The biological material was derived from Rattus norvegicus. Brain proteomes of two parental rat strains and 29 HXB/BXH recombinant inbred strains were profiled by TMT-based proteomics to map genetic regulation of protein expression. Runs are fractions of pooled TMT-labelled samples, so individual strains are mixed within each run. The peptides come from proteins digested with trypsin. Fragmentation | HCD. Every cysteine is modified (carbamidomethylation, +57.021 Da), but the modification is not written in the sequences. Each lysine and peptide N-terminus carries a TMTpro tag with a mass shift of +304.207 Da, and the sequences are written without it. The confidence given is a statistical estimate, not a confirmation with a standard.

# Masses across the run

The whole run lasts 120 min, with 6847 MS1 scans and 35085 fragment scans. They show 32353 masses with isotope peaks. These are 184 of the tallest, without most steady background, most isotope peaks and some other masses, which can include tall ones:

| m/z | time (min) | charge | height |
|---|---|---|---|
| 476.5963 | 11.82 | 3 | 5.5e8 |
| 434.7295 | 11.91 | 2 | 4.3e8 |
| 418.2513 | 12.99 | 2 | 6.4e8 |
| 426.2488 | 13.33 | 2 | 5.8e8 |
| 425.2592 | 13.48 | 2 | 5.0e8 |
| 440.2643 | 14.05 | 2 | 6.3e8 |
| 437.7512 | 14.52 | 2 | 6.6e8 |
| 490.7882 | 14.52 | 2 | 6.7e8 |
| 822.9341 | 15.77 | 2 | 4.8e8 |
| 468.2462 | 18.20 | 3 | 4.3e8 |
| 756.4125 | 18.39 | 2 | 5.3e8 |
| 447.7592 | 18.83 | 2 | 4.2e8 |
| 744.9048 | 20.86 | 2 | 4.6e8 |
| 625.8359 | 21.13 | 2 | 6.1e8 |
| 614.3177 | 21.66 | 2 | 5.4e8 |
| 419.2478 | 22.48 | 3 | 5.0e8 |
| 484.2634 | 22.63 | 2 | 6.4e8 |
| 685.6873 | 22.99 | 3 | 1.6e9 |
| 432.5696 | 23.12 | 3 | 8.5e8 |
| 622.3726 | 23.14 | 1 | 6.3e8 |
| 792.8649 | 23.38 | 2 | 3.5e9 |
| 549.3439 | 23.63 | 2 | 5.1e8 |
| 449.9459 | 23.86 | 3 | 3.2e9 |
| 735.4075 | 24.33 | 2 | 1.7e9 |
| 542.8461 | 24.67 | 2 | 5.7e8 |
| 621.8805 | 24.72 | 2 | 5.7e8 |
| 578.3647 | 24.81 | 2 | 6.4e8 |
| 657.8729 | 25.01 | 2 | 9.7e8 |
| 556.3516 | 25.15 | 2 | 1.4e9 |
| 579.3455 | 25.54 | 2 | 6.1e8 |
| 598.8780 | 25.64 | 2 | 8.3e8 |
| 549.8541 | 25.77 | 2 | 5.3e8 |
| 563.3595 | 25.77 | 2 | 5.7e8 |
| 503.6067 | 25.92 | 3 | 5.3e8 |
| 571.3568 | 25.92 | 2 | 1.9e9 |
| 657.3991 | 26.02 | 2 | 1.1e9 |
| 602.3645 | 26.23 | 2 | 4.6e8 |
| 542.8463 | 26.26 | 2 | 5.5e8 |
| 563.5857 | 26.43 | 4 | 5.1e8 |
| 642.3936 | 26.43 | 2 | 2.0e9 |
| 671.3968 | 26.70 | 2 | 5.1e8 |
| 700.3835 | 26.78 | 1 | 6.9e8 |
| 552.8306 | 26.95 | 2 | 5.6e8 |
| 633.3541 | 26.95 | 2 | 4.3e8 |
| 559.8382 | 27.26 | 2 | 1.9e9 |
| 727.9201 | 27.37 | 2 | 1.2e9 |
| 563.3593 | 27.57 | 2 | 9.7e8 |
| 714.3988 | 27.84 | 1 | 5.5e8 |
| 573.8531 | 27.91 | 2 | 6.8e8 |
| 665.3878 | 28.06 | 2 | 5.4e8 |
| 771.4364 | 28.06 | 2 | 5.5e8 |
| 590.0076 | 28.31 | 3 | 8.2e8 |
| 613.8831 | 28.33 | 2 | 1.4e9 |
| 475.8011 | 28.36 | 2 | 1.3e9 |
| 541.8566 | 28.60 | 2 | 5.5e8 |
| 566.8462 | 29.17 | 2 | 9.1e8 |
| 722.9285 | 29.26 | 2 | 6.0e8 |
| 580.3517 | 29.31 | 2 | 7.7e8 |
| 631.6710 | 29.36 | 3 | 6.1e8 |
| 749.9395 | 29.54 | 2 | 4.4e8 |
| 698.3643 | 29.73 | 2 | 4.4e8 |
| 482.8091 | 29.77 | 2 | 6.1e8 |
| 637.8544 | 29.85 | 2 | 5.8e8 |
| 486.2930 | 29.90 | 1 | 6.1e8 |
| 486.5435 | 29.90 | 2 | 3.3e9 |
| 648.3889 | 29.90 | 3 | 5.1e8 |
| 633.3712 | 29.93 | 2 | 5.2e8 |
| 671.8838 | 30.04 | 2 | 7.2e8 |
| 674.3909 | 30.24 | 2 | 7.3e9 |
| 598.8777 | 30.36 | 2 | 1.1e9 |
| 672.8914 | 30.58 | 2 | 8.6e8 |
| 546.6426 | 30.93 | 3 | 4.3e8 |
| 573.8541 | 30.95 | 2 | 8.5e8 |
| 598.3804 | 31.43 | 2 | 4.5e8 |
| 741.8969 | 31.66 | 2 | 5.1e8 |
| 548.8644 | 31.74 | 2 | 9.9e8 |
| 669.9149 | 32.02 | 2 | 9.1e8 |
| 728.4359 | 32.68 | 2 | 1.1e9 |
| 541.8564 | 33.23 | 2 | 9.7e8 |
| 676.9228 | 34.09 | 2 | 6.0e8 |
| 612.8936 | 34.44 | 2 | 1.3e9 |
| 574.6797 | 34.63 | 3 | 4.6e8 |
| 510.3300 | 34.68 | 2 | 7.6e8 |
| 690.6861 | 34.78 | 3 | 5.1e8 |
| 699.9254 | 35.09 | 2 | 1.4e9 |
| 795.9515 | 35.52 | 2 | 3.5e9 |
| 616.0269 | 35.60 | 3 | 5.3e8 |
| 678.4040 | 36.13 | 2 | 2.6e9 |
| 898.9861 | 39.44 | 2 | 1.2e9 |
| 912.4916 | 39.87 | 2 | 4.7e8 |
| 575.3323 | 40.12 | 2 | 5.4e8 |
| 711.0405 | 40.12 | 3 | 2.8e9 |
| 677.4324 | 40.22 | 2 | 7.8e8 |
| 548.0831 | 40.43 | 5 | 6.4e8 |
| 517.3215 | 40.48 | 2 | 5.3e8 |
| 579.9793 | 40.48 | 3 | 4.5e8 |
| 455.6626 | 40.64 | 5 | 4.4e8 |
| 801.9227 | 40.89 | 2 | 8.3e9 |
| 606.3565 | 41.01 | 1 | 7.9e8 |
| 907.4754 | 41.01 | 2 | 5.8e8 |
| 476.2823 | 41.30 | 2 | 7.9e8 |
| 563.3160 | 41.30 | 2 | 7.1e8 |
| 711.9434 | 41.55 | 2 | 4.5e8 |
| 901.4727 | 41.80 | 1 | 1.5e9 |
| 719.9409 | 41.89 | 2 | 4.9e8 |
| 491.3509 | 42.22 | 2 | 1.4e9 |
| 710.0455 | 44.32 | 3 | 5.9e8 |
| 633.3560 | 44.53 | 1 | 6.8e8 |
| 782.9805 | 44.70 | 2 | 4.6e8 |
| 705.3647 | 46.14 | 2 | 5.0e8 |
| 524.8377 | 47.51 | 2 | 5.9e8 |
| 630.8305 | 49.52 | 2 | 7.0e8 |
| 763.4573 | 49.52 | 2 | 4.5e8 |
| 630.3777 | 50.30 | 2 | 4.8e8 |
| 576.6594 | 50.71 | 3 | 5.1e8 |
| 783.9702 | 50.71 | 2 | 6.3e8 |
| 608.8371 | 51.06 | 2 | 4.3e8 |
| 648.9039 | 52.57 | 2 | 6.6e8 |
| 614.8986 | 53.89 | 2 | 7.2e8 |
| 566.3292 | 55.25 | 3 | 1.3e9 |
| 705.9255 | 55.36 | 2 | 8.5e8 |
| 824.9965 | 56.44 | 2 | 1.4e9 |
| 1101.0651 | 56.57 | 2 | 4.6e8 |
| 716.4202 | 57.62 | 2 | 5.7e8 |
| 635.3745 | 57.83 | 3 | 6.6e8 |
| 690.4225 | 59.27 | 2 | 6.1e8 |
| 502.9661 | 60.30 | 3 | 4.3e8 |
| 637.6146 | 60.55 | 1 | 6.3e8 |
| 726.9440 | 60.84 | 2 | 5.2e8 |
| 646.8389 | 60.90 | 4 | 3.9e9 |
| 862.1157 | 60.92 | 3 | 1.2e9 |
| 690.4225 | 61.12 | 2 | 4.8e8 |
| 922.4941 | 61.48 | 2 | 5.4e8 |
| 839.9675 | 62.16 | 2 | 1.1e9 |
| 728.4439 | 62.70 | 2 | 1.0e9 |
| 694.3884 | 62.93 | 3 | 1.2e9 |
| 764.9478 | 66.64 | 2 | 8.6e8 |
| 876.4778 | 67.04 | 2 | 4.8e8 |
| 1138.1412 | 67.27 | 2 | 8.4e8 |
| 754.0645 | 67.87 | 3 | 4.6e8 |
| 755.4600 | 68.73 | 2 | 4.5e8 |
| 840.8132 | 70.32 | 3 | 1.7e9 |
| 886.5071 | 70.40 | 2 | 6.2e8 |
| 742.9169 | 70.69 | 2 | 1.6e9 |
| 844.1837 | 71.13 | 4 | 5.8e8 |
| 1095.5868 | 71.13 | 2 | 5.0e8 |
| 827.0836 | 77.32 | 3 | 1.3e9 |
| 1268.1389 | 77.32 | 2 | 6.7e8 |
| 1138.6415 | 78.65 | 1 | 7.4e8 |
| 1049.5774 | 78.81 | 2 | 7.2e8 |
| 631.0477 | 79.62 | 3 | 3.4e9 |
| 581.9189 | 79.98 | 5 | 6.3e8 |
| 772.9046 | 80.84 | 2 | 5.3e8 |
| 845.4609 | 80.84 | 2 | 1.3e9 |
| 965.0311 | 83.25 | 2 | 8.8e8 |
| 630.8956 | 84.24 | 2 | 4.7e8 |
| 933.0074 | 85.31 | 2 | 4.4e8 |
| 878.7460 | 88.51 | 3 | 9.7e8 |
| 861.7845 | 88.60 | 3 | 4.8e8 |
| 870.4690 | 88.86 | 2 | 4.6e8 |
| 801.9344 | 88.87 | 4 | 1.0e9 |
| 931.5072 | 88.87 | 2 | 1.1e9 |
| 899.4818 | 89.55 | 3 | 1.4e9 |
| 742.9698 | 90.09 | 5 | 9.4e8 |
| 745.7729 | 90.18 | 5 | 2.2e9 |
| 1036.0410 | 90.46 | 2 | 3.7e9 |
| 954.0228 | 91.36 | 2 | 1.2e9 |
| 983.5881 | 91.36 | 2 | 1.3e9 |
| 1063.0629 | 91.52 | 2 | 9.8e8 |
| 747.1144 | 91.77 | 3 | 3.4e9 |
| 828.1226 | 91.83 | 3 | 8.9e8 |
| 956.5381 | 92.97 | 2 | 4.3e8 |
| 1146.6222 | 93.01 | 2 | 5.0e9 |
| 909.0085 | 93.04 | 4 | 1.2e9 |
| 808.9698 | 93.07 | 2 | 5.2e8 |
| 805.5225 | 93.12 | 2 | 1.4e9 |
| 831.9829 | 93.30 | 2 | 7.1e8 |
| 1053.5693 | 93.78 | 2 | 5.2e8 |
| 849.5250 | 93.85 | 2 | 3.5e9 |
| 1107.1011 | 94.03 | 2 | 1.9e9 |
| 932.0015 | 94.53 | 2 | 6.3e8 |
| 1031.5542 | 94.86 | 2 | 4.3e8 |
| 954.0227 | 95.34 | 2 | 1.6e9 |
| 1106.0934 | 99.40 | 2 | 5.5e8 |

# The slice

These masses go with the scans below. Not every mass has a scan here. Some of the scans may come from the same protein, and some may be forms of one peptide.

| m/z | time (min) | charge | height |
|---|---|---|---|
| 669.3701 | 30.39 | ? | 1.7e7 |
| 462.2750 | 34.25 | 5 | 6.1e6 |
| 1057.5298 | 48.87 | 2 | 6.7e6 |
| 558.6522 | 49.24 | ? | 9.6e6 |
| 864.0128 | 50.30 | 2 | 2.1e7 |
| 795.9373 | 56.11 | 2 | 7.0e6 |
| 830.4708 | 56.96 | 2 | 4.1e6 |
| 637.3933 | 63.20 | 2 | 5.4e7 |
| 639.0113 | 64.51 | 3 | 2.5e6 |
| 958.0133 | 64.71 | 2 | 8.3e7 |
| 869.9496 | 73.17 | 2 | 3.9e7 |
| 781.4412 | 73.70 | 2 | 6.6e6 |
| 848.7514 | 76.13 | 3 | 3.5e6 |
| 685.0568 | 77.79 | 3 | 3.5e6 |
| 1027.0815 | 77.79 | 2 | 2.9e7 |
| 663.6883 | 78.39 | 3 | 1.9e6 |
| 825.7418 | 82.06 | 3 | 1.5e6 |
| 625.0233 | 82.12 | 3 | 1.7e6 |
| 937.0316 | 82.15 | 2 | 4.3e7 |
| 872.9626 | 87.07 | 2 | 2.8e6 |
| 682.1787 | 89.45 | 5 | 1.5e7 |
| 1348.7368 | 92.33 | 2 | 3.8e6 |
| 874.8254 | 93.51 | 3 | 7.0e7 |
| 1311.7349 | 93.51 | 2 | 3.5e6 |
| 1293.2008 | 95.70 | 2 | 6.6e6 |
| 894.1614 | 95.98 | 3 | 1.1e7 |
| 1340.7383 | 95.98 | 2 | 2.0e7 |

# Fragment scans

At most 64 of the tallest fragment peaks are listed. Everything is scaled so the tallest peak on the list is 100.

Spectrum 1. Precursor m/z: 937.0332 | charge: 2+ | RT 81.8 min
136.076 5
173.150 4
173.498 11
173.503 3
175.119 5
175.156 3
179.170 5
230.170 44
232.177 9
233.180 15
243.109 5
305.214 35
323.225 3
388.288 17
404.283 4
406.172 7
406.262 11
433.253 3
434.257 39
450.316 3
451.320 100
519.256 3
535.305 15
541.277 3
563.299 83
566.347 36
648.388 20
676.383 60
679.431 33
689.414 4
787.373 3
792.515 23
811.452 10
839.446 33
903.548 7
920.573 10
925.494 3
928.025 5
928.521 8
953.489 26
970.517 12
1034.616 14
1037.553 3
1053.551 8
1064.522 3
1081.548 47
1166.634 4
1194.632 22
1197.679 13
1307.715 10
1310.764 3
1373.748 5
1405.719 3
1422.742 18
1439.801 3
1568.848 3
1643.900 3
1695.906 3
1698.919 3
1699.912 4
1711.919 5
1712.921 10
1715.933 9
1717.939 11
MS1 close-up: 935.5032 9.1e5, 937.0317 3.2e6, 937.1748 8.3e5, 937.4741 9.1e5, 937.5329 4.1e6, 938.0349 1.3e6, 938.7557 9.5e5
Proposed peptides:
1. EEIYNQLLDK - 0.99
From: Microtubule-actin cross-linking factor 1 (Macf1, D3ZHV2)
Peaks accounted for:
y1+: 451.320
y2+: 566.347
y3+: 679.431
y4+: 792.515
y5+: 920.573
y6+: 1034.616
y7+: 1197.679
y8+: 1310.764
y9+: 1439.801
b1+: 434.257
b2+: 563.299
b3+: 676.383
b4+: 839.446
b5+: 953.489
b6+: 1081.548
b7+: 1194.632
b8+: 1307.715
b9+: 1422.742
y5-NH3+: 903.548
b6-NH3+: 1064.522
b9-NH3+: 1405.719
a1+: 406.262
a2+: 535.305
a3+: 648.388
a4+: 811.452
a5+: 925.494
a6+: 1053.551
a7+: 1166.634
prec-H2O++: 928.025
prec-NH3++: 928.521
internal NQ: 243.109
internal YNQ: 406.172
internal IYNQ: 519.256
Y immonium: 136.076
tag ion: 305.214

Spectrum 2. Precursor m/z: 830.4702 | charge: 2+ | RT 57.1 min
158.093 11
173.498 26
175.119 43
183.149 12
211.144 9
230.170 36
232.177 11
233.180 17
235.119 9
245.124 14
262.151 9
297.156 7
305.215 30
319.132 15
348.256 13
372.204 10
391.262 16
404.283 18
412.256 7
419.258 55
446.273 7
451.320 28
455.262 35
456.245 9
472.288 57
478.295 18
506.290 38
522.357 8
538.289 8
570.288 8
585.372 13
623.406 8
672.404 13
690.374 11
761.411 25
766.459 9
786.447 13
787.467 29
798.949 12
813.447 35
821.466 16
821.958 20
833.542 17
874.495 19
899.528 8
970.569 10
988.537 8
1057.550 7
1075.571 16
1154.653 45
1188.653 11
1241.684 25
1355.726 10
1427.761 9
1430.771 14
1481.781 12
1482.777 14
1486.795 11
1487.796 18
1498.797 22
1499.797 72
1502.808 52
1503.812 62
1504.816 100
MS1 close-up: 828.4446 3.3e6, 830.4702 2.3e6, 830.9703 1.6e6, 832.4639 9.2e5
Proposed peptides:
1. NSPSALNSLPLSR - 0.99
From: GDP-D-glucose phosphorylase 1 (Gdpgp1, A0A8I5Y6P3)
Peaks accounted for:
y1+: 175.119
y2+: 262.151
y4+: 472.288
y5+: 585.372
y6+: 672.404
y7+: 786.447
y8+: 899.528
y9+: 970.569
y11+: 1154.653
y12+: 1241.684
b1+: 419.258
b2+: 506.290
b4+: 690.374
b5+: 761.411
b6+: 874.495
b7+: 988.537
b8+: 1075.571
b9+: 1188.653
y1-NH3+: 158.093
y2-NH3+: 245.124
y4-NH3+: 455.262
a1+: 391.262
a2+: 478.295
prec-H2O++: 821.466
prec-NH3++: 821.958
internal LP-CO: 183.149
internal LP: 211.144
internal PSALNS: 570.288
tag ion: 305.215

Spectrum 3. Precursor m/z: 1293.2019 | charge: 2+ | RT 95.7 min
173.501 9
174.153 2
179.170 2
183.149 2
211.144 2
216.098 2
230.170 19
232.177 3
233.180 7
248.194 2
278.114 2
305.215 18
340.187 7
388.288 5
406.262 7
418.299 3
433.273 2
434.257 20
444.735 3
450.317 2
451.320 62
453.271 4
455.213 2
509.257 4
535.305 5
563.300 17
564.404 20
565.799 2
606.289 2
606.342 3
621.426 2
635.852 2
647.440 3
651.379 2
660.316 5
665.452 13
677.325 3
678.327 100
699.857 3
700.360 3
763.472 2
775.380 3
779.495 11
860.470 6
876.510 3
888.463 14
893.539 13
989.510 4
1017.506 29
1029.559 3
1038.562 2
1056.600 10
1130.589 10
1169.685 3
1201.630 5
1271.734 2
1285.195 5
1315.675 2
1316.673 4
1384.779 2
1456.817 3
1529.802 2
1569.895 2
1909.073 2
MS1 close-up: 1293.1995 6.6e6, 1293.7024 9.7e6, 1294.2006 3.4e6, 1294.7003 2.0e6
Proposed peptides:
1. EEDPLELANTLYNNTIK - 0.99
From: Deoxyribonuclease TATDN1 (Tatdn1, A0A8I6AHP3)
Peaks accounted for:
y1+: 451.320
y2+: 564.404
y3+: 665.452
y4+: 779.495
y5+: 893.539
y6+: 1056.600
y7+: 1169.685
y9+: 1384.779
b1+: 434.257
b2+: 563.300
b3+: 678.327
b4+: 775.380
b5+: 888.463
b6+: 1017.506
b7+: 1130.589
b8+: 1201.630
b9+: 1315.675
b11+: 1529.802
y3-H2O+: 647.440
y5-NH3+: 876.510
b3-H2O+: 660.316
a1+: 406.262
a2+: 535.305
a5+: 860.470
a6+: 989.510
internal PL-CO: 183.149
internal PL: 211.144
internal NT: 216.098
internal YN: 278.114
internal PLE: 340.187
internal PLEL: 453.271
internal EDPL: 455.213
tag ion: 305.215

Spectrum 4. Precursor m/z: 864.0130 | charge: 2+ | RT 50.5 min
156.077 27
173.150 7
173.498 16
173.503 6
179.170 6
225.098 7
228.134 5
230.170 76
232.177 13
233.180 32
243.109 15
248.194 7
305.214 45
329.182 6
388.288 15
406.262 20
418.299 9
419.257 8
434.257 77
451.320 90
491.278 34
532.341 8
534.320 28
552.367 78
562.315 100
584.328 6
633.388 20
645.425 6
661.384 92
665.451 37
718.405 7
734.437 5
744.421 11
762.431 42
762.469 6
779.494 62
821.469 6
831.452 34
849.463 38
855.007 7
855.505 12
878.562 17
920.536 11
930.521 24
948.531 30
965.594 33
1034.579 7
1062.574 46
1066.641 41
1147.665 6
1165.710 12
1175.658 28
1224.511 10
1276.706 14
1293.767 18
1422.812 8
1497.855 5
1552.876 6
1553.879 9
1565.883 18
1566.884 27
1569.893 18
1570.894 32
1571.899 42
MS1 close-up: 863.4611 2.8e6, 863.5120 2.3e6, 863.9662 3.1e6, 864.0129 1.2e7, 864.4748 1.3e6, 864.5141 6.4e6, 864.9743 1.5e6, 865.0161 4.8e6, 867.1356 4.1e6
Proposed peptides:
1. EGAVTSVNLTK - 0.99
From: Aminoacylase-1A (Acy1a, Q6AYS7)
Peaks accounted for:
y1+: 451.320
y2+: 552.367
y3+: 665.451
y4+: 779.494
y5+: 878.562
y6+: 965.594
y7+: 1066.641
y8+: 1165.710
y10+: 1293.767
b1+: 434.257
b2+: 491.278
b3+: 562.315
b4+: 661.384
b5+: 762.431
b6+: 849.463
b7+: 948.531
b8+: 1062.574
b9+: 1175.658
b10+: 1276.706
y4-NH3+: 762.469
b5-H2O+: 744.421
b6-H2O+: 831.452
b7-H2O+: 930.521
a1+: 406.262
a3+: 534.320
a4+: 633.388
a5+: 734.437
a6+: 821.469
a7+: 920.536
a8+: 1034.579
a9+: 1147.665
prec-H2O++: 855.007
prec-NH3++: 855.505
internal NL: 228.134
internal NLT: 329.182
tag ion: 305.214

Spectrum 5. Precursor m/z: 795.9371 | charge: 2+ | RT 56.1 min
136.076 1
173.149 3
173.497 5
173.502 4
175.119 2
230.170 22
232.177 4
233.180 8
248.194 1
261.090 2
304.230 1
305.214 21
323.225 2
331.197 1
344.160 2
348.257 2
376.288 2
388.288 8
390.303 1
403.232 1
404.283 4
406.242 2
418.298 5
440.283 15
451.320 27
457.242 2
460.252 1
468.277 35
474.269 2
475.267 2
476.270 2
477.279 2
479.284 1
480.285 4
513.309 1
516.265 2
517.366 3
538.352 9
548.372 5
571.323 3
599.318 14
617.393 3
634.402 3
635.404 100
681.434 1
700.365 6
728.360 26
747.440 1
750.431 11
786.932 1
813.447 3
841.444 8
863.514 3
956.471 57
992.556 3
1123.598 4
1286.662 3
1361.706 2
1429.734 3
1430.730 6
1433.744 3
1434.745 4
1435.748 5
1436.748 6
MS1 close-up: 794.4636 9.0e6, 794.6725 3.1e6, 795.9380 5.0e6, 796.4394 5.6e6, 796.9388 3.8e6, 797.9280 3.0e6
Proposed peptides:
1. YMELDPSK - 0.99
From: RAS protein activator like 1 (Rasal1, D3ZHY9)
Peaks accounted for:
y1+: 451.320
y2+: 538.352
y3+: 635.404
y4+: 750.431
y5+: 863.514
y6+: 992.556
y7+: 1123.598
b1+: 468.277
b2+: 599.318
b3+: 728.360
b4+: 841.444
b5+: 956.471
y3-H2O+: 617.393
a1+: 440.283
a2+: 571.323
a3+: 700.365
a4+: 813.447
prec-H2O++: 786.932
internal ME: 261.090
Y immonium: 136.076
tag ion: 305.214

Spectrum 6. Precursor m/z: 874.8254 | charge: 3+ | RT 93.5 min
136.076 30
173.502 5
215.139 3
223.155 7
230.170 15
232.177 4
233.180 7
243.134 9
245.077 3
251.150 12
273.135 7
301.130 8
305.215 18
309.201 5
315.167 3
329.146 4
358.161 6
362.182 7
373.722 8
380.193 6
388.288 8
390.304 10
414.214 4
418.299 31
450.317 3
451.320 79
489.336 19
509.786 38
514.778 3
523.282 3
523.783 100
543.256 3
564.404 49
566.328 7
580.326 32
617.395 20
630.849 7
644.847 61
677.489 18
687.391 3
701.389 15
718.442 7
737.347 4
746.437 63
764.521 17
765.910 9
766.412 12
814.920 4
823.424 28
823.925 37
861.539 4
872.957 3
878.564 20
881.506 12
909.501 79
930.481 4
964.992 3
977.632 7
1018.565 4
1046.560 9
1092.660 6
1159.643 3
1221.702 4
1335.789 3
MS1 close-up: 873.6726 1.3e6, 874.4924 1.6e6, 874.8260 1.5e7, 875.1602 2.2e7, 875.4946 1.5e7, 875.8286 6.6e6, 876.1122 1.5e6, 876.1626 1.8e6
Proposed peptides:
1. IAQEYHLELEDVNSLLK - 0.99
From: NADH dehydrogenase [ubiquinone] 1 alpha subcomplex assembly factor 4 (Ndufaf4, Q9NQR8)
Peaks accounted for:
y1+: 451.320
y2+: 564.404
y3+: 677.489
y4+: 764.521
y5+: 878.564
y6+: 977.632
y7+: 1092.660
y8+: 1221.702
b1+: 418.299
b2+: 489.336
b3+: 617.395
b4+: 746.437
b5+: 909.501
b6+: 1046.560
b6++: 523.783
b7+: 1159.643
b7++: 580.326
b8++: 644.847
b9++: 701.389
b10++: 765.910
b11++: 823.424
b12++: 872.957
y5-NH3+: 861.539
b6-H2O++: 514.778
a1+: 390.304
a4+: 718.442
a5+: 881.506
a6+: 1018.565
internal LE-CO: 215.139
internal HL-CO: 223.155
internal LE: 243.134
internal ED: 245.077
internal HL: 251.150
internal YH-CO: 273.135
internal YH: 301.130
internal NSL: 315.167
internal AQE: 329.146
internal LED: 358.161
internal HLE-H2O: 362.182
internal HLE: 380.193
internal YHL: 414.214
internal EYHL: 543.256
Y immonium: 136.076
tag ion: 305.215
b10++ isotope: 766.412
b11++ isotope: 823.925

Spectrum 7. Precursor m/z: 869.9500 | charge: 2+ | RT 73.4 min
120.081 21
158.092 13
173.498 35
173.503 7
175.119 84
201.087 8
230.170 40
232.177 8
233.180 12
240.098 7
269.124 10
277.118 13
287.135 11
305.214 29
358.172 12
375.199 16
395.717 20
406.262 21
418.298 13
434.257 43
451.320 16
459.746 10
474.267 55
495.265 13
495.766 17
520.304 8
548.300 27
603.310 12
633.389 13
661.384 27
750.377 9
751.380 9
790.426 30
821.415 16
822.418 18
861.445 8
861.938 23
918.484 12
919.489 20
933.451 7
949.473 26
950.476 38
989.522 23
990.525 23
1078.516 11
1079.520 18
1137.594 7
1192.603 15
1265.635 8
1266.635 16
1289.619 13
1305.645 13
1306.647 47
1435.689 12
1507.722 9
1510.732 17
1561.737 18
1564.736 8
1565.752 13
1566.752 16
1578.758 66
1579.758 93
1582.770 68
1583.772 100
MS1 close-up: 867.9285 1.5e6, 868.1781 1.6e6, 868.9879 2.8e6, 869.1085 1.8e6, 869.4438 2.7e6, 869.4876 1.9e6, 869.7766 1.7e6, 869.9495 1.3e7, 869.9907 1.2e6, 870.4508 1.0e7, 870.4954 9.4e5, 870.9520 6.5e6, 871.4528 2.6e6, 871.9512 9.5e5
Proposed peptides:
1. ENLEQAFEVAER - 0.99
From: Microtubule-actin cross-linking factor 1 (Macf1, D3ZHV2)
Peaks accounted for:
y1+: 175.119
y3+: 375.199
y4+: 474.267
y5+: 603.310
y6+: 750.377
y7+: 821.415
y8+: 949.473
y9+: 1078.516
y11+: 1305.645
b1+: 434.257
b2+: 548.300
b3+: 661.384
b4+: 790.426
b5+: 918.484
b6+: 989.522
b8+: 1265.635
y1-NH3+: 158.092
y2-NH3+: 287.135
y3-NH3+: 358.172
a1+: 406.262
a2+: 520.304
a3+: 633.389
F immonium: 120.081
tag ion: 305.214
b6+ isotope: 990.525

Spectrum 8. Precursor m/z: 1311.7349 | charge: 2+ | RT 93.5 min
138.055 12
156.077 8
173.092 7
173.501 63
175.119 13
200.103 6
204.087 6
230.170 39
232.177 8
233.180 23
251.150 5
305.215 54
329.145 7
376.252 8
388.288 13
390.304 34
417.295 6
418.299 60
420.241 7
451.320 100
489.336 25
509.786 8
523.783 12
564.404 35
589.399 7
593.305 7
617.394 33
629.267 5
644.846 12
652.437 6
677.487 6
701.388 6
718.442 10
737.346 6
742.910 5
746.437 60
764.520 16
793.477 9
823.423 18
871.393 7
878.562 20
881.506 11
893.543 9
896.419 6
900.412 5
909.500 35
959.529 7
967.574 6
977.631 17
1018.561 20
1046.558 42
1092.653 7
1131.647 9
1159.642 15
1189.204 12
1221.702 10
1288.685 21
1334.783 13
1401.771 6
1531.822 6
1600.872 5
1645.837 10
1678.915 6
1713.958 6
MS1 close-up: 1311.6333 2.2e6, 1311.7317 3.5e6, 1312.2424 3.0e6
Same neutral mass as scan 6, in a different charge state and at about the same time. Shared peaks include scan 6's y1+, y2+, y3+, y4+, y5+, y6+, y7+ and y8+.
Proposed peptides:
1. IAQEYHLELEDVNSLLK - 0.99
From: NADH dehydrogenase [ubiquinone] 1 alpha subcomplex assembly factor 4 (Ndufaf4, Q9NQR8)
Peaks accounted for:
y1+: 451.320
y2+: 564.404
y3+: 677.487
y4+: 764.520
y5+: 878.562
y6+: 977.631
y7+: 1092.653
y8+: 1221.702
y9+: 1334.783
y12+: 1713.958
b1+: 418.299
b2+: 489.336
b3+: 617.394
b4+: 746.437
b5+: 909.500
b6+: 1046.558
b7+: 1159.642
b8+: 1288.685
b8++: 644.846
b9+: 1401.771
b9++: 701.388
b11+: 1645.837
b11++: 823.423
a1+: 390.304
a3+: 589.399
a4+: 718.442
a5+: 881.506
a6+: 1018.561
a7+: 1131.647
internal AQ: 200.103
internal HL: 251.150
internal AQE: 329.145
tag ion: 305.215

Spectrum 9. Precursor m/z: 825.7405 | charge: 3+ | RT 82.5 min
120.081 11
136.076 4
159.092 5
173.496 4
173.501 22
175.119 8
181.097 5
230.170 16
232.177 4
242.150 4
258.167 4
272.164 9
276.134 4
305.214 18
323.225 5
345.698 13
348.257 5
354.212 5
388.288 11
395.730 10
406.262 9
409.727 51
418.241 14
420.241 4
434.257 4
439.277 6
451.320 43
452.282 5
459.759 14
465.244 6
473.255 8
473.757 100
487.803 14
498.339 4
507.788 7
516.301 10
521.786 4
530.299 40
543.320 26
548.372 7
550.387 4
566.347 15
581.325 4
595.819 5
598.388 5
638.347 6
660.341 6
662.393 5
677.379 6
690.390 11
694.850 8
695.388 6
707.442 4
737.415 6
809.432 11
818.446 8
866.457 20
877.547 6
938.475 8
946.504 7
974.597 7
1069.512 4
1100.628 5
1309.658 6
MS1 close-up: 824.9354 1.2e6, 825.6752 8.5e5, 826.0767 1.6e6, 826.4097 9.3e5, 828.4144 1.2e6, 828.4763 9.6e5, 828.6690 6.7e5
Proposed peptides:
1. THFQQLMESMENEDK - 0.99
From: Microtubule-actin cross-linking factor 1 (Macf1, D3ZHV2)
Peaks accounted for:
y1+: 451.320
y2+: 566.347
y3+: 695.388
y4+: 809.432
y5+: 938.475
y6+: 1069.512
b1+: 406.262
b2+: 543.320
b2++: 272.164
b3+: 690.390
b3++: 345.698
b4+: 818.446
b4++: 409.727
b5+: 946.504
b5++: 473.757
b6++: 530.299
b7++: 595.819
b8++: 660.341
y3-H2O+: 677.379
b5-NH3++: 465.244
b6-NH3++: 521.786
b9-H2O++: 694.850
a3+: 662.393
internal QL: 242.150
internal FQ: 276.134
F immonium: 120.081
tag ion: 305.214

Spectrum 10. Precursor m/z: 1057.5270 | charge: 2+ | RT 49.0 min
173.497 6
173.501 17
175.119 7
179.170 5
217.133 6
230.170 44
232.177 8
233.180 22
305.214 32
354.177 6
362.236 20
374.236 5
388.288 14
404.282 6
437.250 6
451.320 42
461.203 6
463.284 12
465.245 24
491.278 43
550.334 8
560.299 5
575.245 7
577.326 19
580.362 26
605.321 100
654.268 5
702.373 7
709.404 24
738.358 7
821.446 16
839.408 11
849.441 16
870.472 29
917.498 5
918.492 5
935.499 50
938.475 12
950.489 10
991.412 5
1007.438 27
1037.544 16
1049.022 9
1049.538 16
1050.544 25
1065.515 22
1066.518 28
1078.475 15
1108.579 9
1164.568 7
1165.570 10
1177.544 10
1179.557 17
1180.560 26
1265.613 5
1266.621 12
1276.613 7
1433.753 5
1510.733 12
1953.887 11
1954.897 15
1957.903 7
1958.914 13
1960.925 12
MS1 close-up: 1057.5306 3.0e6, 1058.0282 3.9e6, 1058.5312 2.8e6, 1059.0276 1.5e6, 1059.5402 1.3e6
Proposed peptides:
1. GENPFTDNPEEEK - 0.99
From: A kinase (PRKA) anchor protein 8-like (Akap8l, A0A9K3Y6N0)
Peaks accounted for:
y1+: 451.320
y2+: 580.362
y3+: 709.404
y5+: 935.499
y6+: 1049.538
y7+: 1164.568
y8+: 1265.613
b1+: 362.236
b2+: 491.278
b3+: 605.321
b4+: 702.373
b5+: 849.441
b6+: 950.489
b7+: 1065.515
b8+: 1179.557
b9+: 1276.613
y5-H2O+: 917.498
a2+: 463.284
a3+: 577.326
a5+: 821.446
prec-NH3++: 1049.022
internal PFTD: 461.203
internal PFTDN: 575.245
tag ion: 305.214
b7+ isotope: 1066.518

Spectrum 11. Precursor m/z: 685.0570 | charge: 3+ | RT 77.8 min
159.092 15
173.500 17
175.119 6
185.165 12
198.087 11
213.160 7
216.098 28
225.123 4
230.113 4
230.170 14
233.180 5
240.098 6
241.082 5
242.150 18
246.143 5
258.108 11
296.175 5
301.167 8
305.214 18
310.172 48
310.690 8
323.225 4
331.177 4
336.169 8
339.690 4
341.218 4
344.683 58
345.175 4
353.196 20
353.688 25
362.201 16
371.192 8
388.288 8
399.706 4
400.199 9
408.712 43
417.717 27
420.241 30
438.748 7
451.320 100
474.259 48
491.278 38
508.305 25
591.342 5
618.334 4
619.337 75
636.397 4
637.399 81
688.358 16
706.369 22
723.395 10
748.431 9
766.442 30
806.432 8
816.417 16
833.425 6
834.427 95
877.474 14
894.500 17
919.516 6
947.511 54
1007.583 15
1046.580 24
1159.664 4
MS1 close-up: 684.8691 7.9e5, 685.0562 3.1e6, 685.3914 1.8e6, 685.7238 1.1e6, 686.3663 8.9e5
Proposed peptides:
1. DAQSQLVLQEWK - 0.99
From: 5'-nucleotidase domain containing 3 (Nt5dc3, D3ZAI6)
Peaks accounted for:
y1+: 451.320
y2+: 637.399
y3+: 766.442
y4+: 894.500
y5+: 1007.583
b1+: 420.241
b2+: 491.278
b3+: 619.337
b4+: 706.369
b5+: 834.427
b6+: 947.511
b7+: 1046.580
b8+: 1159.664
y2-NH3++: 310.690
y3-H2O+: 748.431
y4-NH3+: 877.474
y4-H2O++: 438.748
b4-H2O+: 688.358
b5-H2O+: 816.417
a3+: 591.342
a5+: 806.432
a6+: 919.516
internal LV-CO: 185.165
internal QS-H2O: 198.087
internal LV: 213.160
internal QS: 216.098
internal QE-CO: 230.113
internal QE-H2O: 240.098
internal QL: 242.150
internal QE: 258.108
internal QLV: 341.218
internal LQE: 371.192
W immonium: 159.092
tag ion: 305.214

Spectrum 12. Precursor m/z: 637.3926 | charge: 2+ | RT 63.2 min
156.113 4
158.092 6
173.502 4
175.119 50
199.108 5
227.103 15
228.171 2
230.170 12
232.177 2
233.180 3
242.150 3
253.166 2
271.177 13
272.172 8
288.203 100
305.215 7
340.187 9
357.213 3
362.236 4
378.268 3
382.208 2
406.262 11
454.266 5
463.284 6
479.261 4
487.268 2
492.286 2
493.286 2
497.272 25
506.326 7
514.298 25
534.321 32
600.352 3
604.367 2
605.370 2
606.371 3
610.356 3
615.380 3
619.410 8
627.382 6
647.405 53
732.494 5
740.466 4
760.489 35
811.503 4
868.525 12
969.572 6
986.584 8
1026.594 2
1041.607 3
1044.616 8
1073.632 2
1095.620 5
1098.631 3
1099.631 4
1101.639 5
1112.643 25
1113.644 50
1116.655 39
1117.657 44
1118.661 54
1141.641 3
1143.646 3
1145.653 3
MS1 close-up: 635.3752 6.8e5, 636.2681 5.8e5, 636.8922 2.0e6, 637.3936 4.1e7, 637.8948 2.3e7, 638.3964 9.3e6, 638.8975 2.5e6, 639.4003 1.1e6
Proposed peptides:
1. TGAIIPELR - 0.99
From: 5'-nucleotidase domain containing 3 (Nt5dc3, D3ZAI6)
Peaks accounted for:
y1+: 175.119
y2+: 288.203
y4+: 514.298
y5+: 627.382
y6+: 740.466
y7+: 811.503
y8+: 868.525
b1+: 406.262
b2+: 463.284
b3+: 534.321
b4+: 647.405
b5+: 760.489
b7+: 986.584
y1-NH3+: 158.092
y2-NH3+: 271.177
y4-NH3+: 497.272
y5-NH3+: 610.356
a1+: 378.268
a3+: 506.326
a4+: 619.410
a5+: 732.494
internal PE-CO: 199.108
internal PE: 227.103
internal GAI: 242.150
internal IPE: 340.187
tag ion: 305.215

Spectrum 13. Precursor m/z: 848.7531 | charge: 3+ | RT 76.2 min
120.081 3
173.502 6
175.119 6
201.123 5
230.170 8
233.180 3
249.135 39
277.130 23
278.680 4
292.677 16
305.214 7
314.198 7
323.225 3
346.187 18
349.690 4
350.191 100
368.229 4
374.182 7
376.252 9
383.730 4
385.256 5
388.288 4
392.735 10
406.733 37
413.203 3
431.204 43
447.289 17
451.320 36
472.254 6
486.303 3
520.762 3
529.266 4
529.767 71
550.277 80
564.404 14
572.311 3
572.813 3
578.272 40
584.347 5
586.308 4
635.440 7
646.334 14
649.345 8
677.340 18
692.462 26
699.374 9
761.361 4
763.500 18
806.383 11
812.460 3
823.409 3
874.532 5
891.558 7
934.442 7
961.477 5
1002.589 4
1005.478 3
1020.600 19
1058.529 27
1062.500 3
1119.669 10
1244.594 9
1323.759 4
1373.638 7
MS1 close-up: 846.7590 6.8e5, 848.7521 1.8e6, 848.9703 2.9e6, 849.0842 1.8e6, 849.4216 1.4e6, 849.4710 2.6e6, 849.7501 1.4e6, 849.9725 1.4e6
Proposed peptides:
1. AAHDLMDIEGEPSLDCTPIR - 0.99
From: Microtubule-actin cross-linking factor 1 (Macf1, D3ZHV2)
Peaks accounted for:
y1+: 175.119
y3+: 385.256
y4+: 486.303
y5+: 646.334
y6+: 761.361
y8+: 961.477
y11+: 1244.594
y12+: 1373.638
b1+: 376.252
b2+: 447.289
b3+: 584.347
b3++: 292.677
b4+: 699.374
b4++: 350.191
b5+: 812.460
b5++: 406.733
b6++: 472.254
b7+: 1058.529
b7++: 529.767
b8++: 586.308
y3-NH3+: 368.229
b7-H2O++: 520.762
internal SL: 201.123
internal PSLD: 413.203
tag ion: 305.214

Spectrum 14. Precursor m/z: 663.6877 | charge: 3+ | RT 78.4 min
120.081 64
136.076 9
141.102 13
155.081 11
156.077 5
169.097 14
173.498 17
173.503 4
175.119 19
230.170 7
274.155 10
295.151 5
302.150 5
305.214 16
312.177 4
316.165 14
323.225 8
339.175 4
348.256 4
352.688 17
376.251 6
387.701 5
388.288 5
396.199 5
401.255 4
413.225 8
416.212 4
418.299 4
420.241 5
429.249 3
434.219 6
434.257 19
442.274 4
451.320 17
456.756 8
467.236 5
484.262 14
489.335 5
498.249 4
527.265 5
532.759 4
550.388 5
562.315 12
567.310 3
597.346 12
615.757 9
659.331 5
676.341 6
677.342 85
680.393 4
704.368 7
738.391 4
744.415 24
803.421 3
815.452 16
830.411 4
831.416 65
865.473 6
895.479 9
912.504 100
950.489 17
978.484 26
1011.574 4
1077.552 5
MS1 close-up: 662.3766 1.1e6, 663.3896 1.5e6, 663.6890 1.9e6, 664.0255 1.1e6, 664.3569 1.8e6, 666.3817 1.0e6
Proposed peptides:
1. EQDPGFVPAFLATHR - 0.99
From: Ral guanine nucleotide dissociation stimulator like 3 (Ralgdsl3, A0ABK0LCF5)
Peaks accounted for:
y1+: 175.119
y2+: 312.177
y3+: 413.225
y4+: 484.262
y5+: 597.346
y6+: 744.415
y7+: 815.452
y8+: 912.504
y8++: 456.756
y9+: 1011.574
b1+: 434.257
b2+: 562.315
b3+: 677.342
b5+: 831.416
b6+: 978.484
b7+: 1077.552
y2-NH3+: 295.151
y3-NH3+: 396.199
y4-NH3+: 467.236
y8-NH3+: 895.479
b3-H2O+: 659.331
a5+: 803.421
a6+: 950.489
internal PA-CO: 141.102
internal PG: 155.081
internal PA: 169.097
internal PGF: 302.150
internal PAF: 316.165
internal PAFL: 429.249
F immonium: 120.081
tag ion: 305.214

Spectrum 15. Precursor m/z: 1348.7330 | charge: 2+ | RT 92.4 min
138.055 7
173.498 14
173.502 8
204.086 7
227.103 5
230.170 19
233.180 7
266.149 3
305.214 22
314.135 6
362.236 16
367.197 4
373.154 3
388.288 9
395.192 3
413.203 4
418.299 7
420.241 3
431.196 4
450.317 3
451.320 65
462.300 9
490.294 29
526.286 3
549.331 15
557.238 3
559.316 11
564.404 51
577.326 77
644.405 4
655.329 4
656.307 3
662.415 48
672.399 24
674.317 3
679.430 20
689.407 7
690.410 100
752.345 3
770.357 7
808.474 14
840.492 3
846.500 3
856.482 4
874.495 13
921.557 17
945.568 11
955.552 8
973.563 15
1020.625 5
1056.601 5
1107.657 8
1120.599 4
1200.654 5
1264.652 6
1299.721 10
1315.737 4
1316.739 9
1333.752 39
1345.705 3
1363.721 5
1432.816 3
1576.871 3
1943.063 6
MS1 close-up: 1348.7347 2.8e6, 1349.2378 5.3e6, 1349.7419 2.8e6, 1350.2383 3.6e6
Proposed peptides:
1. GQSLPSVM(+15.99)GSVPESVLEDIK - 0.99
From: Actin related protein 10 (Actr10, A0A8I6A8R4)
Peaks accounted for:
y1+: 451.320
y2+: 564.404
y3+: 679.430
y4+: 808.474
y5+: 921.557
y6+: 1020.625
y7+: 1107.657
y9+: 1333.752
y10+: 1432.816
y12+: 1576.871
b1+: 362.236
b2+: 490.294
b3+: 577.326
b4+: 690.410
b6+: 874.495
b7+: 973.563
b8+: 1120.599
b10+: 1264.652
b11+: 1363.721
y9-H2O+: 1315.737
y16-CH4SO+: 1943.063
b3-H2O+: 559.316
b4-H2O+: 672.399
b6-H2O+: 856.482
b7-H2O+: 955.552
b8-CH4SO+: 1056.601
b10-CH4SO+: 1200.654
b11-CH4SO+: 1299.721
b11-H2O+: 1345.705
a2+: 462.300
a3+: 549.331
a4+: 662.415
a6+: 846.500
a7+: 945.568
prec-CH4SO++: 1316.739
internal PE: 227.103
internal PES: 314.135
internal SVPE: 413.203
internal PSVM(+15.99): 431.196
internal PESVL: 526.286
internal PESVLE: 655.329
tag ion: 305.214

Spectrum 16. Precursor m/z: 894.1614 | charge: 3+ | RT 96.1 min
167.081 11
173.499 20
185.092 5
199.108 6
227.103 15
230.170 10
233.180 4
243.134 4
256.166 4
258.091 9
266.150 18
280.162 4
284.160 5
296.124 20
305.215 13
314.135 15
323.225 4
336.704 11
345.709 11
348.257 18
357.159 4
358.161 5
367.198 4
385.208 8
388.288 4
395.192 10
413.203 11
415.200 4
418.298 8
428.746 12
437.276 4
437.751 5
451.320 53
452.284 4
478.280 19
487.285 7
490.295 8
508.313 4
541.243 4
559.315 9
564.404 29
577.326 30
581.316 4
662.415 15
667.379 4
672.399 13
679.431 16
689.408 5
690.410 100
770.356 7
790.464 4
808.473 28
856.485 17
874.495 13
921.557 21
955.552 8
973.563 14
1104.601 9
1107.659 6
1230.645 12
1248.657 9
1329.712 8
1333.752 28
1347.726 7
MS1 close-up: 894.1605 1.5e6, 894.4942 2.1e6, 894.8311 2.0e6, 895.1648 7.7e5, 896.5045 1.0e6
Relative to scan 15, the neutral mass is about 15.99 Da lighter. Recurring here: scan 15's b7+, y1+, y2+, y3+, y4+, y5+, y7+ and y9+. Shifted by that mass: scan 15's b8+ to 1104.601, b10+ to 1248.657, b11+ to 1347.726.
Proposed peptides:
1. GQSLPSVMGSVPESVLEDIK - 0.99
From: Actin related protein 10 (Actr10, A0A8I6A8R4)
Peaks accounted for:
y1+: 451.320
y2+: 564.404
y3+: 679.431
y4+: 808.473
y5+: 921.557
y7+: 1107.659
y9+: 1333.752
y9++: 667.379
b2+: 490.295
b3+: 577.326
b4+: 690.410
b6+: 874.495
b7+: 973.563
b8+: 1104.601
b10+: 1248.657
b11+: 1347.726
y4-H2O+: 790.464
b3-H2O+: 559.315
b4-H2O+: 672.399
b6-H2O+: 856.485
b7-H2O+: 955.552
b10-H2O+: 1230.645
b11-H2O+: 1329.712
a4+: 662.415
internal PS-H2O: 167.081
internal PS: 185.092
internal PE-CO: 199.108
internal PE: 227.103
internal LE: 243.134
internal PSV-H2O: 266.150
internal PSV: 284.160
internal PES-H2O: 296.124
internal PES: 314.135
internal LED: 358.161
internal SLPS: 385.208
internal SVPE: 413.203
internal PSVM: 415.200
tag ion: 305.215

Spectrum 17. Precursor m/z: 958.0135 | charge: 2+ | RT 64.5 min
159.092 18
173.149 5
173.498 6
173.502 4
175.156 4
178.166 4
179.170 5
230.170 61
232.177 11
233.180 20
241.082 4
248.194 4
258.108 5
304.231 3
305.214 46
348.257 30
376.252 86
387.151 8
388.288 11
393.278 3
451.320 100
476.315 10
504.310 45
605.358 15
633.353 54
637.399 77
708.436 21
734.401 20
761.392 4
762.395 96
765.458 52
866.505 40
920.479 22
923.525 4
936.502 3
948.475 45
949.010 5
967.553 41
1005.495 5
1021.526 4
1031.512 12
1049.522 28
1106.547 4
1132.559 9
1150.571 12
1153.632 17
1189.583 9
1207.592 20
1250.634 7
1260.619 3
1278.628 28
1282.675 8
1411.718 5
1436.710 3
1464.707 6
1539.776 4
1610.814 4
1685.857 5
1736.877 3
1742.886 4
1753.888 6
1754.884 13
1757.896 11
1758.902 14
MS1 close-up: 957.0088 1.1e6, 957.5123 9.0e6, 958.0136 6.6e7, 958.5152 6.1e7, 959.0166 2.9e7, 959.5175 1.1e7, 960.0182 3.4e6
Proposed peptides:
1. AQEEWTTGAWK - 0.99
From: Secretory carrier-associated membrane protein 5 (Scamp5, Q9JKE3)
Peaks accounted for:
y1+: 451.320
y2+: 637.399
y3+: 708.436
y4+: 765.458
y5+: 866.505
y6+: 967.553
y7+: 1153.632
y8+: 1282.675
y9+: 1411.718
y10+: 1539.776
b1+: 376.252
b2+: 504.310
b3+: 633.353
b4+: 762.395
b5+: 948.475
b6+: 1049.522
b7+: 1150.571
b8+: 1207.592
b9+: 1278.628
b10+: 1464.707
y10-H2O++: 761.392
b6-H2O+: 1031.512
b7-H2O+: 1132.559
b8-H2O+: 1189.583
b9-H2O+: 1260.619
a1+: 348.257
a2+: 476.315
a3+: 605.358
a4+: 734.401
a5+: 920.479
a6+: 1021.526
a9+: 1250.634
a10+: 1436.710
prec-H2O++: 949.010
internal QE: 258.108
internal QEE: 387.151
W immonium: 159.092
tag ion: 305.214

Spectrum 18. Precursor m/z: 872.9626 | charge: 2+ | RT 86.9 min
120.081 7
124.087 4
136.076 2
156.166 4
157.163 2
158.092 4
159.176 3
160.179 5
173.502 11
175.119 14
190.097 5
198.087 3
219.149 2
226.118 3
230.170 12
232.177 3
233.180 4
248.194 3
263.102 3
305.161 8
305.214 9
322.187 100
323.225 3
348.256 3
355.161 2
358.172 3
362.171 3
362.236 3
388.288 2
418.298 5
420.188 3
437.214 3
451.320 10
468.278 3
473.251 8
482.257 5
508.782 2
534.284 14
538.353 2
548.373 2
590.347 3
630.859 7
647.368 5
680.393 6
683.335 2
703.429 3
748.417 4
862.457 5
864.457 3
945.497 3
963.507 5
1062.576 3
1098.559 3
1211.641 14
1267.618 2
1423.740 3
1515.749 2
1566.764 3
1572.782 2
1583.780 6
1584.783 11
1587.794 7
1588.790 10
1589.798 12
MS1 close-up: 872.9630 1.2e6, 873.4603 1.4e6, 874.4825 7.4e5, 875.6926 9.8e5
Proposed peptides:
1. GGDLTNTVFVDFR - 0.99
From: Sodium/calcium exchanger 1 (Slc8a1, Q01728)
Peaks accounted for:
y1+: 175.119
y2+: 322.187
y3+: 437.214
y9+: 1098.559
y10+: 1211.641
b1+: 362.236
b3+: 534.284
b4+: 647.368
b5+: 748.417
b6+: 862.457
b7+: 963.507
b8+: 1062.576
b11+: 1423.740
y1-NH3+: 158.092
y2-NH3+: 305.161
y3-NH3+: 420.188
b7-H2O+: 945.497
prec-NH3++: 864.457
internal DF: 263.102
internal FVD: 362.171
F immonium: 120.081
tag ion: 305.214

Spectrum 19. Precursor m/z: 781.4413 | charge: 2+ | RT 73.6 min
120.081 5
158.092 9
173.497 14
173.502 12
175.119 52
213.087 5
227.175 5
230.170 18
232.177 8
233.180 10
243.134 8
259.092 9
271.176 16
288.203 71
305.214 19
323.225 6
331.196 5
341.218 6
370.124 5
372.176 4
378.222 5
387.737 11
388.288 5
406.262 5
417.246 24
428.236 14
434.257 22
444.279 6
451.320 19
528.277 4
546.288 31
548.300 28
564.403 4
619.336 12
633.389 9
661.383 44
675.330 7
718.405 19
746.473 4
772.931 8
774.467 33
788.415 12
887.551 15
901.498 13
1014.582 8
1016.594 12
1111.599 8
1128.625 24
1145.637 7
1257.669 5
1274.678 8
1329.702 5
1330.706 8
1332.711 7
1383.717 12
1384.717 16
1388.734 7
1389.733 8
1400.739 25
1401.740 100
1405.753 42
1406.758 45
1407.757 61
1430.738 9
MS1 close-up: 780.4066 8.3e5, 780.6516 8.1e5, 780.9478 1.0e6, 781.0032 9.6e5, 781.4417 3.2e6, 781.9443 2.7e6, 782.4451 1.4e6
Proposed peptides:
1. ENLLLEEELR - 0.99
From: Synemin (Synm, G3V9G5)
Peaks accounted for:
y1+: 175.119
y2+: 288.203
y3+: 417.246
y4+: 546.288
y5+: 675.330
y6+: 788.415
y7+: 901.498
y8+: 1014.582
y9+: 1128.625
b1+: 434.257
b2+: 548.300
b3+: 661.383
b4+: 774.467
b5+: 887.551
b6+: 1016.594
b7+: 1145.637
b8+: 1274.678
y1-NH3+: 158.092
y2-NH3+: 271.176
y4-H2O+: 528.277
y9-NH3+: 1111.599
a1+: 406.262
a3+: 633.389
a4+: 746.473
prec-NH3++: 772.931
internal LL: 227.175
internal LE: 243.134
internal EE: 259.092
internal NLL: 341.218
internal LEE: 372.176
tag ion: 305.214

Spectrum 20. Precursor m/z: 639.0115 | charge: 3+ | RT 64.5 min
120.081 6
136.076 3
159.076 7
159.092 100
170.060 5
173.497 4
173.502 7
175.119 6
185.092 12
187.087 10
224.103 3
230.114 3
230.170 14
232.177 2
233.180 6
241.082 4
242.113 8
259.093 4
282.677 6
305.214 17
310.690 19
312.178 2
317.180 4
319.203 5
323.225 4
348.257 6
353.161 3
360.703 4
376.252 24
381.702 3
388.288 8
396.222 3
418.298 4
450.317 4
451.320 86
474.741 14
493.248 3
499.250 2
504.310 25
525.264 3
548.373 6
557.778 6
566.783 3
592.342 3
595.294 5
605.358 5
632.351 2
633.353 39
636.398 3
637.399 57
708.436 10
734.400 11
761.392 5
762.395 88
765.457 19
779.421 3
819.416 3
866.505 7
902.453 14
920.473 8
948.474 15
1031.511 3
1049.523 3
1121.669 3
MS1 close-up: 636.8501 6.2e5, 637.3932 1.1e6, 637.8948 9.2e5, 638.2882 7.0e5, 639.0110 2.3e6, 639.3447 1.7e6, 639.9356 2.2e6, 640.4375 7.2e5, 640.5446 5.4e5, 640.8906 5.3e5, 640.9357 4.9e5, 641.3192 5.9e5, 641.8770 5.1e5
Same neutral mass as scan 17, at another charge and at about the same time. Recurring here: scan 17's b4+, b5+, b6+, y1+, y2+, y3+, y4+ and y5+.
Proposed peptides:
1. AQEEWTTGAWK - 0.99
From: Secretory carrier-associated membrane protein 5 (Scamp5, Q9JKE3)
Peaks accounted for:
y1+: 451.320
y2+: 637.399
y2++: 319.203
y3+: 708.436
y4+: 765.457
y5+: 866.505
b1+: 376.252
b2+: 504.310
b3+: 633.353
b4+: 762.395
b5+: 948.474
b6+: 1049.523
y2-NH3++: 310.690
y10-H2O++: 761.392
b6-H2O+: 1031.511
a1+: 348.257
a3+: 605.358
a4+: 734.400
internal TG: 159.076
internal TGA: 230.114
internal EE-H2O: 241.082
internal EE: 259.093
W immonium: 159.092
tag ion: 305.214

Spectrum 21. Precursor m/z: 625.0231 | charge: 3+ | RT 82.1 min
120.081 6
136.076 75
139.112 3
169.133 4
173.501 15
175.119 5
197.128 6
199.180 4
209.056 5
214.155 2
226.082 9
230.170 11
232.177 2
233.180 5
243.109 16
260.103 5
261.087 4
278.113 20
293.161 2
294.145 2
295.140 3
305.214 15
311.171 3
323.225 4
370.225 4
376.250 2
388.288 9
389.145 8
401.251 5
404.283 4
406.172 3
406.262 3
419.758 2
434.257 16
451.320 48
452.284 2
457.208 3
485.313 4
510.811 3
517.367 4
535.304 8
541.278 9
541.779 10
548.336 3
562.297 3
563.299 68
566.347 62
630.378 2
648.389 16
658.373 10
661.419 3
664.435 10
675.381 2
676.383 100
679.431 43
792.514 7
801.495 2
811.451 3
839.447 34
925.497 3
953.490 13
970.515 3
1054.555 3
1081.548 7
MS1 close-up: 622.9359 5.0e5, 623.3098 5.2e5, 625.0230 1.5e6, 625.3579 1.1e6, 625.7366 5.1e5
Same neutral mass as scan 1, in a different charge state and at about the same time. Shared peaks include scan 1's b3+, b4+, b5+, b6+, y1+, y2+, y3+ and y4+.
Proposed peptides:
1. EEIYNQLLDK - 0.99
From: Microtubule-actin cross-linking factor 1 (Macf1, D3ZHV2)
Peaks accounted for:
y1+: 451.320
y2+: 566.347
y3+: 679.431
y4+: 792.514
b1+: 434.257
b2+: 563.299
b3+: 676.383
b4+: 839.447
b5+: 953.490
b6+: 1081.548
y2-H2O+: 548.336
y3-H2O+: 661.419
b3-H2O+: 658.373
a1+: 406.262
a2+: 535.304
a3+: 648.389
a4+: 811.451
a5+: 925.497
internal NQ: 243.109
internal YN: 278.113
internal YNQ: 406.172
Y immonium: 136.076
tag ion: 305.214

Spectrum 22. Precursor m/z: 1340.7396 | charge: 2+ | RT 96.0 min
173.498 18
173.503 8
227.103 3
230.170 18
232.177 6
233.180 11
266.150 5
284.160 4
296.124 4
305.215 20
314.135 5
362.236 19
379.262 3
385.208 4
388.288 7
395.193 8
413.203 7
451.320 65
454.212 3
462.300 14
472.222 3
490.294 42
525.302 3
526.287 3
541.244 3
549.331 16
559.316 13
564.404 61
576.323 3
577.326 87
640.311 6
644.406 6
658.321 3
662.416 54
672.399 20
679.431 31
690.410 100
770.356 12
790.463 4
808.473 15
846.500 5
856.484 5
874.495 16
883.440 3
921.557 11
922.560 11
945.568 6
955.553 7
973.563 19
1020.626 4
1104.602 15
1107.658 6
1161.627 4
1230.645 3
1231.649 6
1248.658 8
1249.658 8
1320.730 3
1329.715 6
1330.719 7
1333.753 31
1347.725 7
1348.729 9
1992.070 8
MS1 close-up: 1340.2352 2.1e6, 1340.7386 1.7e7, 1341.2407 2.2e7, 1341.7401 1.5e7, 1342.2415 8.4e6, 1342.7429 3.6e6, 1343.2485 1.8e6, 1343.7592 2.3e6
The same neutral mass as scan 16, at another charge and at about the same time. Recurring here: that scan's b11+, y1+, y2+, y3+, y4+, y5+, y7+ and y9+.
Proposed peptides:
1. GQSLPSVMGSVPESVLEDIK - 0.99
From: Actin related protein 10 (Actr10, A0A8I6A8R4)
Peaks accounted for:
y1+: 451.320
y2+: 564.404
y3+: 679.431
y4+: 808.473
y5+: 921.557
y6+: 1020.626
y7+: 1107.658
y9+: 1333.753
b1+: 362.236
b2+: 490.294
b3+: 577.326
b4+: 690.410
b6+: 874.495
b7+: 973.563
b8+: 1104.602
b9+: 1161.627
b10+: 1248.658
b11+: 1347.725
y4-H2O+: 790.463
b3-H2O+: 559.316
b4-H2O+: 672.399
b6-H2O+: 856.484
b7-H2O+: 955.553
b10-H2O+: 1230.645
b11-H2O+: 1329.715
a2+: 462.300
a3+: 549.331
a4+: 662.416
a6+: 846.500
a7+: 945.568
internal PE: 227.103
internal PSV-H2O: 266.150
internal PSV: 284.160
internal PES-H2O: 296.124
internal PES: 314.135
internal SLPS: 385.208
internal SVPE: 413.203
internal PSVMG: 472.222
internal PESVL: 526.287
tag ion: 305.215
y5+ isotope: 922.560
b10+ isotope: 1249.658
b11-H2O+ isotope: 1330.719
b11+ isotope: 1348.729

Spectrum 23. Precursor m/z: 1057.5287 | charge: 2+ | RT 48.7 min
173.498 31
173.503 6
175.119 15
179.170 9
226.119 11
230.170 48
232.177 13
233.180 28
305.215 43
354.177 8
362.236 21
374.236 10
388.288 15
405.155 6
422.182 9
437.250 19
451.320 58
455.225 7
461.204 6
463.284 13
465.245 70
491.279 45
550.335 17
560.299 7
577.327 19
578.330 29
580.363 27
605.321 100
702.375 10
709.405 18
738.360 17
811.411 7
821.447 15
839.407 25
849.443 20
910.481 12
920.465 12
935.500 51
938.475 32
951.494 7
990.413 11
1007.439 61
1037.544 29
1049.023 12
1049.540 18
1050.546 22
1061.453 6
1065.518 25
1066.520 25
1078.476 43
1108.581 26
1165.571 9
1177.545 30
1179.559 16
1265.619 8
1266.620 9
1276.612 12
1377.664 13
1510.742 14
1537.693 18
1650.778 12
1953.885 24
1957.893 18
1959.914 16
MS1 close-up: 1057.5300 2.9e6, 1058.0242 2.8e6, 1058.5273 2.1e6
Same precursor as scan 10 and at about the same time. Shared peaks include that scan's b8+, b9+, y1+, y2+, y3+, y5+, y6+ and y8+.
Proposed peptides:
1. GENPFTDNPEEEK - 0.99
From: A kinase (PRKA) anchor protein 8-like (Akap8l, A0A9K3Y6N0)
Peaks accounted for:
y1+: 451.320
y2+: 580.363
y3+: 709.405
y5+: 935.500
y6+: 1049.540
y8+: 1265.619
b1+: 362.236
b2+: 491.279
b3+: 605.321
b4+: 702.375
b5+: 849.443
b7+: 1065.518
b8+: 1179.559
b9+: 1276.612
a2+: 463.284
a3+: 577.327
a5+: 821.447
prec-NH3++: 1049.023
internal PFTD: 461.204
tag ion: 305.215
y6+ isotope: 1050.546
b7+ isotope: 1066.520
y8+ isotope: 1266.620

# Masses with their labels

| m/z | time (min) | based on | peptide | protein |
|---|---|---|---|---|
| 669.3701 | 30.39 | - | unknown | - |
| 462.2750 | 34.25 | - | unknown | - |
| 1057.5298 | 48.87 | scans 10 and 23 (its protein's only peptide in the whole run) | GENPFTDNPEEEK | Akap8l (rests on one peptide) |
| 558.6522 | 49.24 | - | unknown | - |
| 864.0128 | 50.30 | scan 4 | EGAVTSVNLTK | Acy1a |
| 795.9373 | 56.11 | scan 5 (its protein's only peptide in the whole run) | YMELDPSK | Rasal1 (rests on one peptide) |
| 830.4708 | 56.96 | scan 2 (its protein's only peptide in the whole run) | NSPSALNSLPLSR | Gdpgp1 (rests on one peptide) |
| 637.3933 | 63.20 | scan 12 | TGAIIPELR | Nt5dc3 |
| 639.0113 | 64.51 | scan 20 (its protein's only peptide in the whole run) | AQEEWTTGAWK | Scamp5 (rests on one peptide) |
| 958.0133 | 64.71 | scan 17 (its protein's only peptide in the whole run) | AQEEWTTGAWK | Scamp5 (rests on one peptide) |
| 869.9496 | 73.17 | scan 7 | ENLEQAFEVAER | Macf1 |
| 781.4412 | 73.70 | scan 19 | ENLLLEEELR | Synm |
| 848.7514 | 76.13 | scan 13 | AAHDLMDIEGEPSLDCTPIR | Macf1 |
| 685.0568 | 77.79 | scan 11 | DAQSQLVLQEWK | Nt5dc3 |
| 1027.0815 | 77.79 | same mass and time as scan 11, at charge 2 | DAQSQLVLQEWK | Nt5dc3 |
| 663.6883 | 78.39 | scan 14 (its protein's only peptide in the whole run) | EQDPGFVPAFLATHR | Ralgdsl3 (rests on one peptide) |
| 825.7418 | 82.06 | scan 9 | THFQQLMESMENEDK | Macf1 |
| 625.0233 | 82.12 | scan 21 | EEIYNQLLDK | Macf1 |
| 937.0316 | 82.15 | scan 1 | EEIYNQLLDK | Macf1 |
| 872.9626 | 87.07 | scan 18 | GGDLTNTVFVDFR | Slc8a1 |
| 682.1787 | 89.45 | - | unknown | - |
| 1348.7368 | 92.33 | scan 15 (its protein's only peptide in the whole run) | GQSLPSVM(+15.99)GSVPESVLEDIK | Actr10 (rests on one peptide) |
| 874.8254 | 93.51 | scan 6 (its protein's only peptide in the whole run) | IAQEYHLELEDVNSLLK | Ndufaf4 (rests on one peptide) |
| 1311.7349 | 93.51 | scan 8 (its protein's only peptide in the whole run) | IAQEYHLELEDVNSLLK | Ndufaf4 (rests on one peptide) |
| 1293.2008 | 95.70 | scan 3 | EEDPLELANTLYNNTIK | Tatdn1 |
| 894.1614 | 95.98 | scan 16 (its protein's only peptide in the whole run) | GQSLPSVMGSVPESVLEDIK | Actr10 (rests on one peptide) |
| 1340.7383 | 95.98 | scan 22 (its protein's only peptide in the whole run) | GQSLPSVMGSVPESVLEDIK | Actr10 (rests on one peptide) |

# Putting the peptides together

- Scans 1, 7, 9, 13 and 21: 4 peptides of Microtubule-actin cross-linking factor 1 (Macf1, D3ZHV2). These scans cover residues 253-264, 1027-1041, 1997-2016 and 4428-4437 of its 5430 residues.
- Scans 11 and 12: 2 peptides of 5'-nucleotidase domain containing 3 (Nt5dc3, D3ZAI6). These scans cover residues 404-412 and 445-456 of its 546 residues.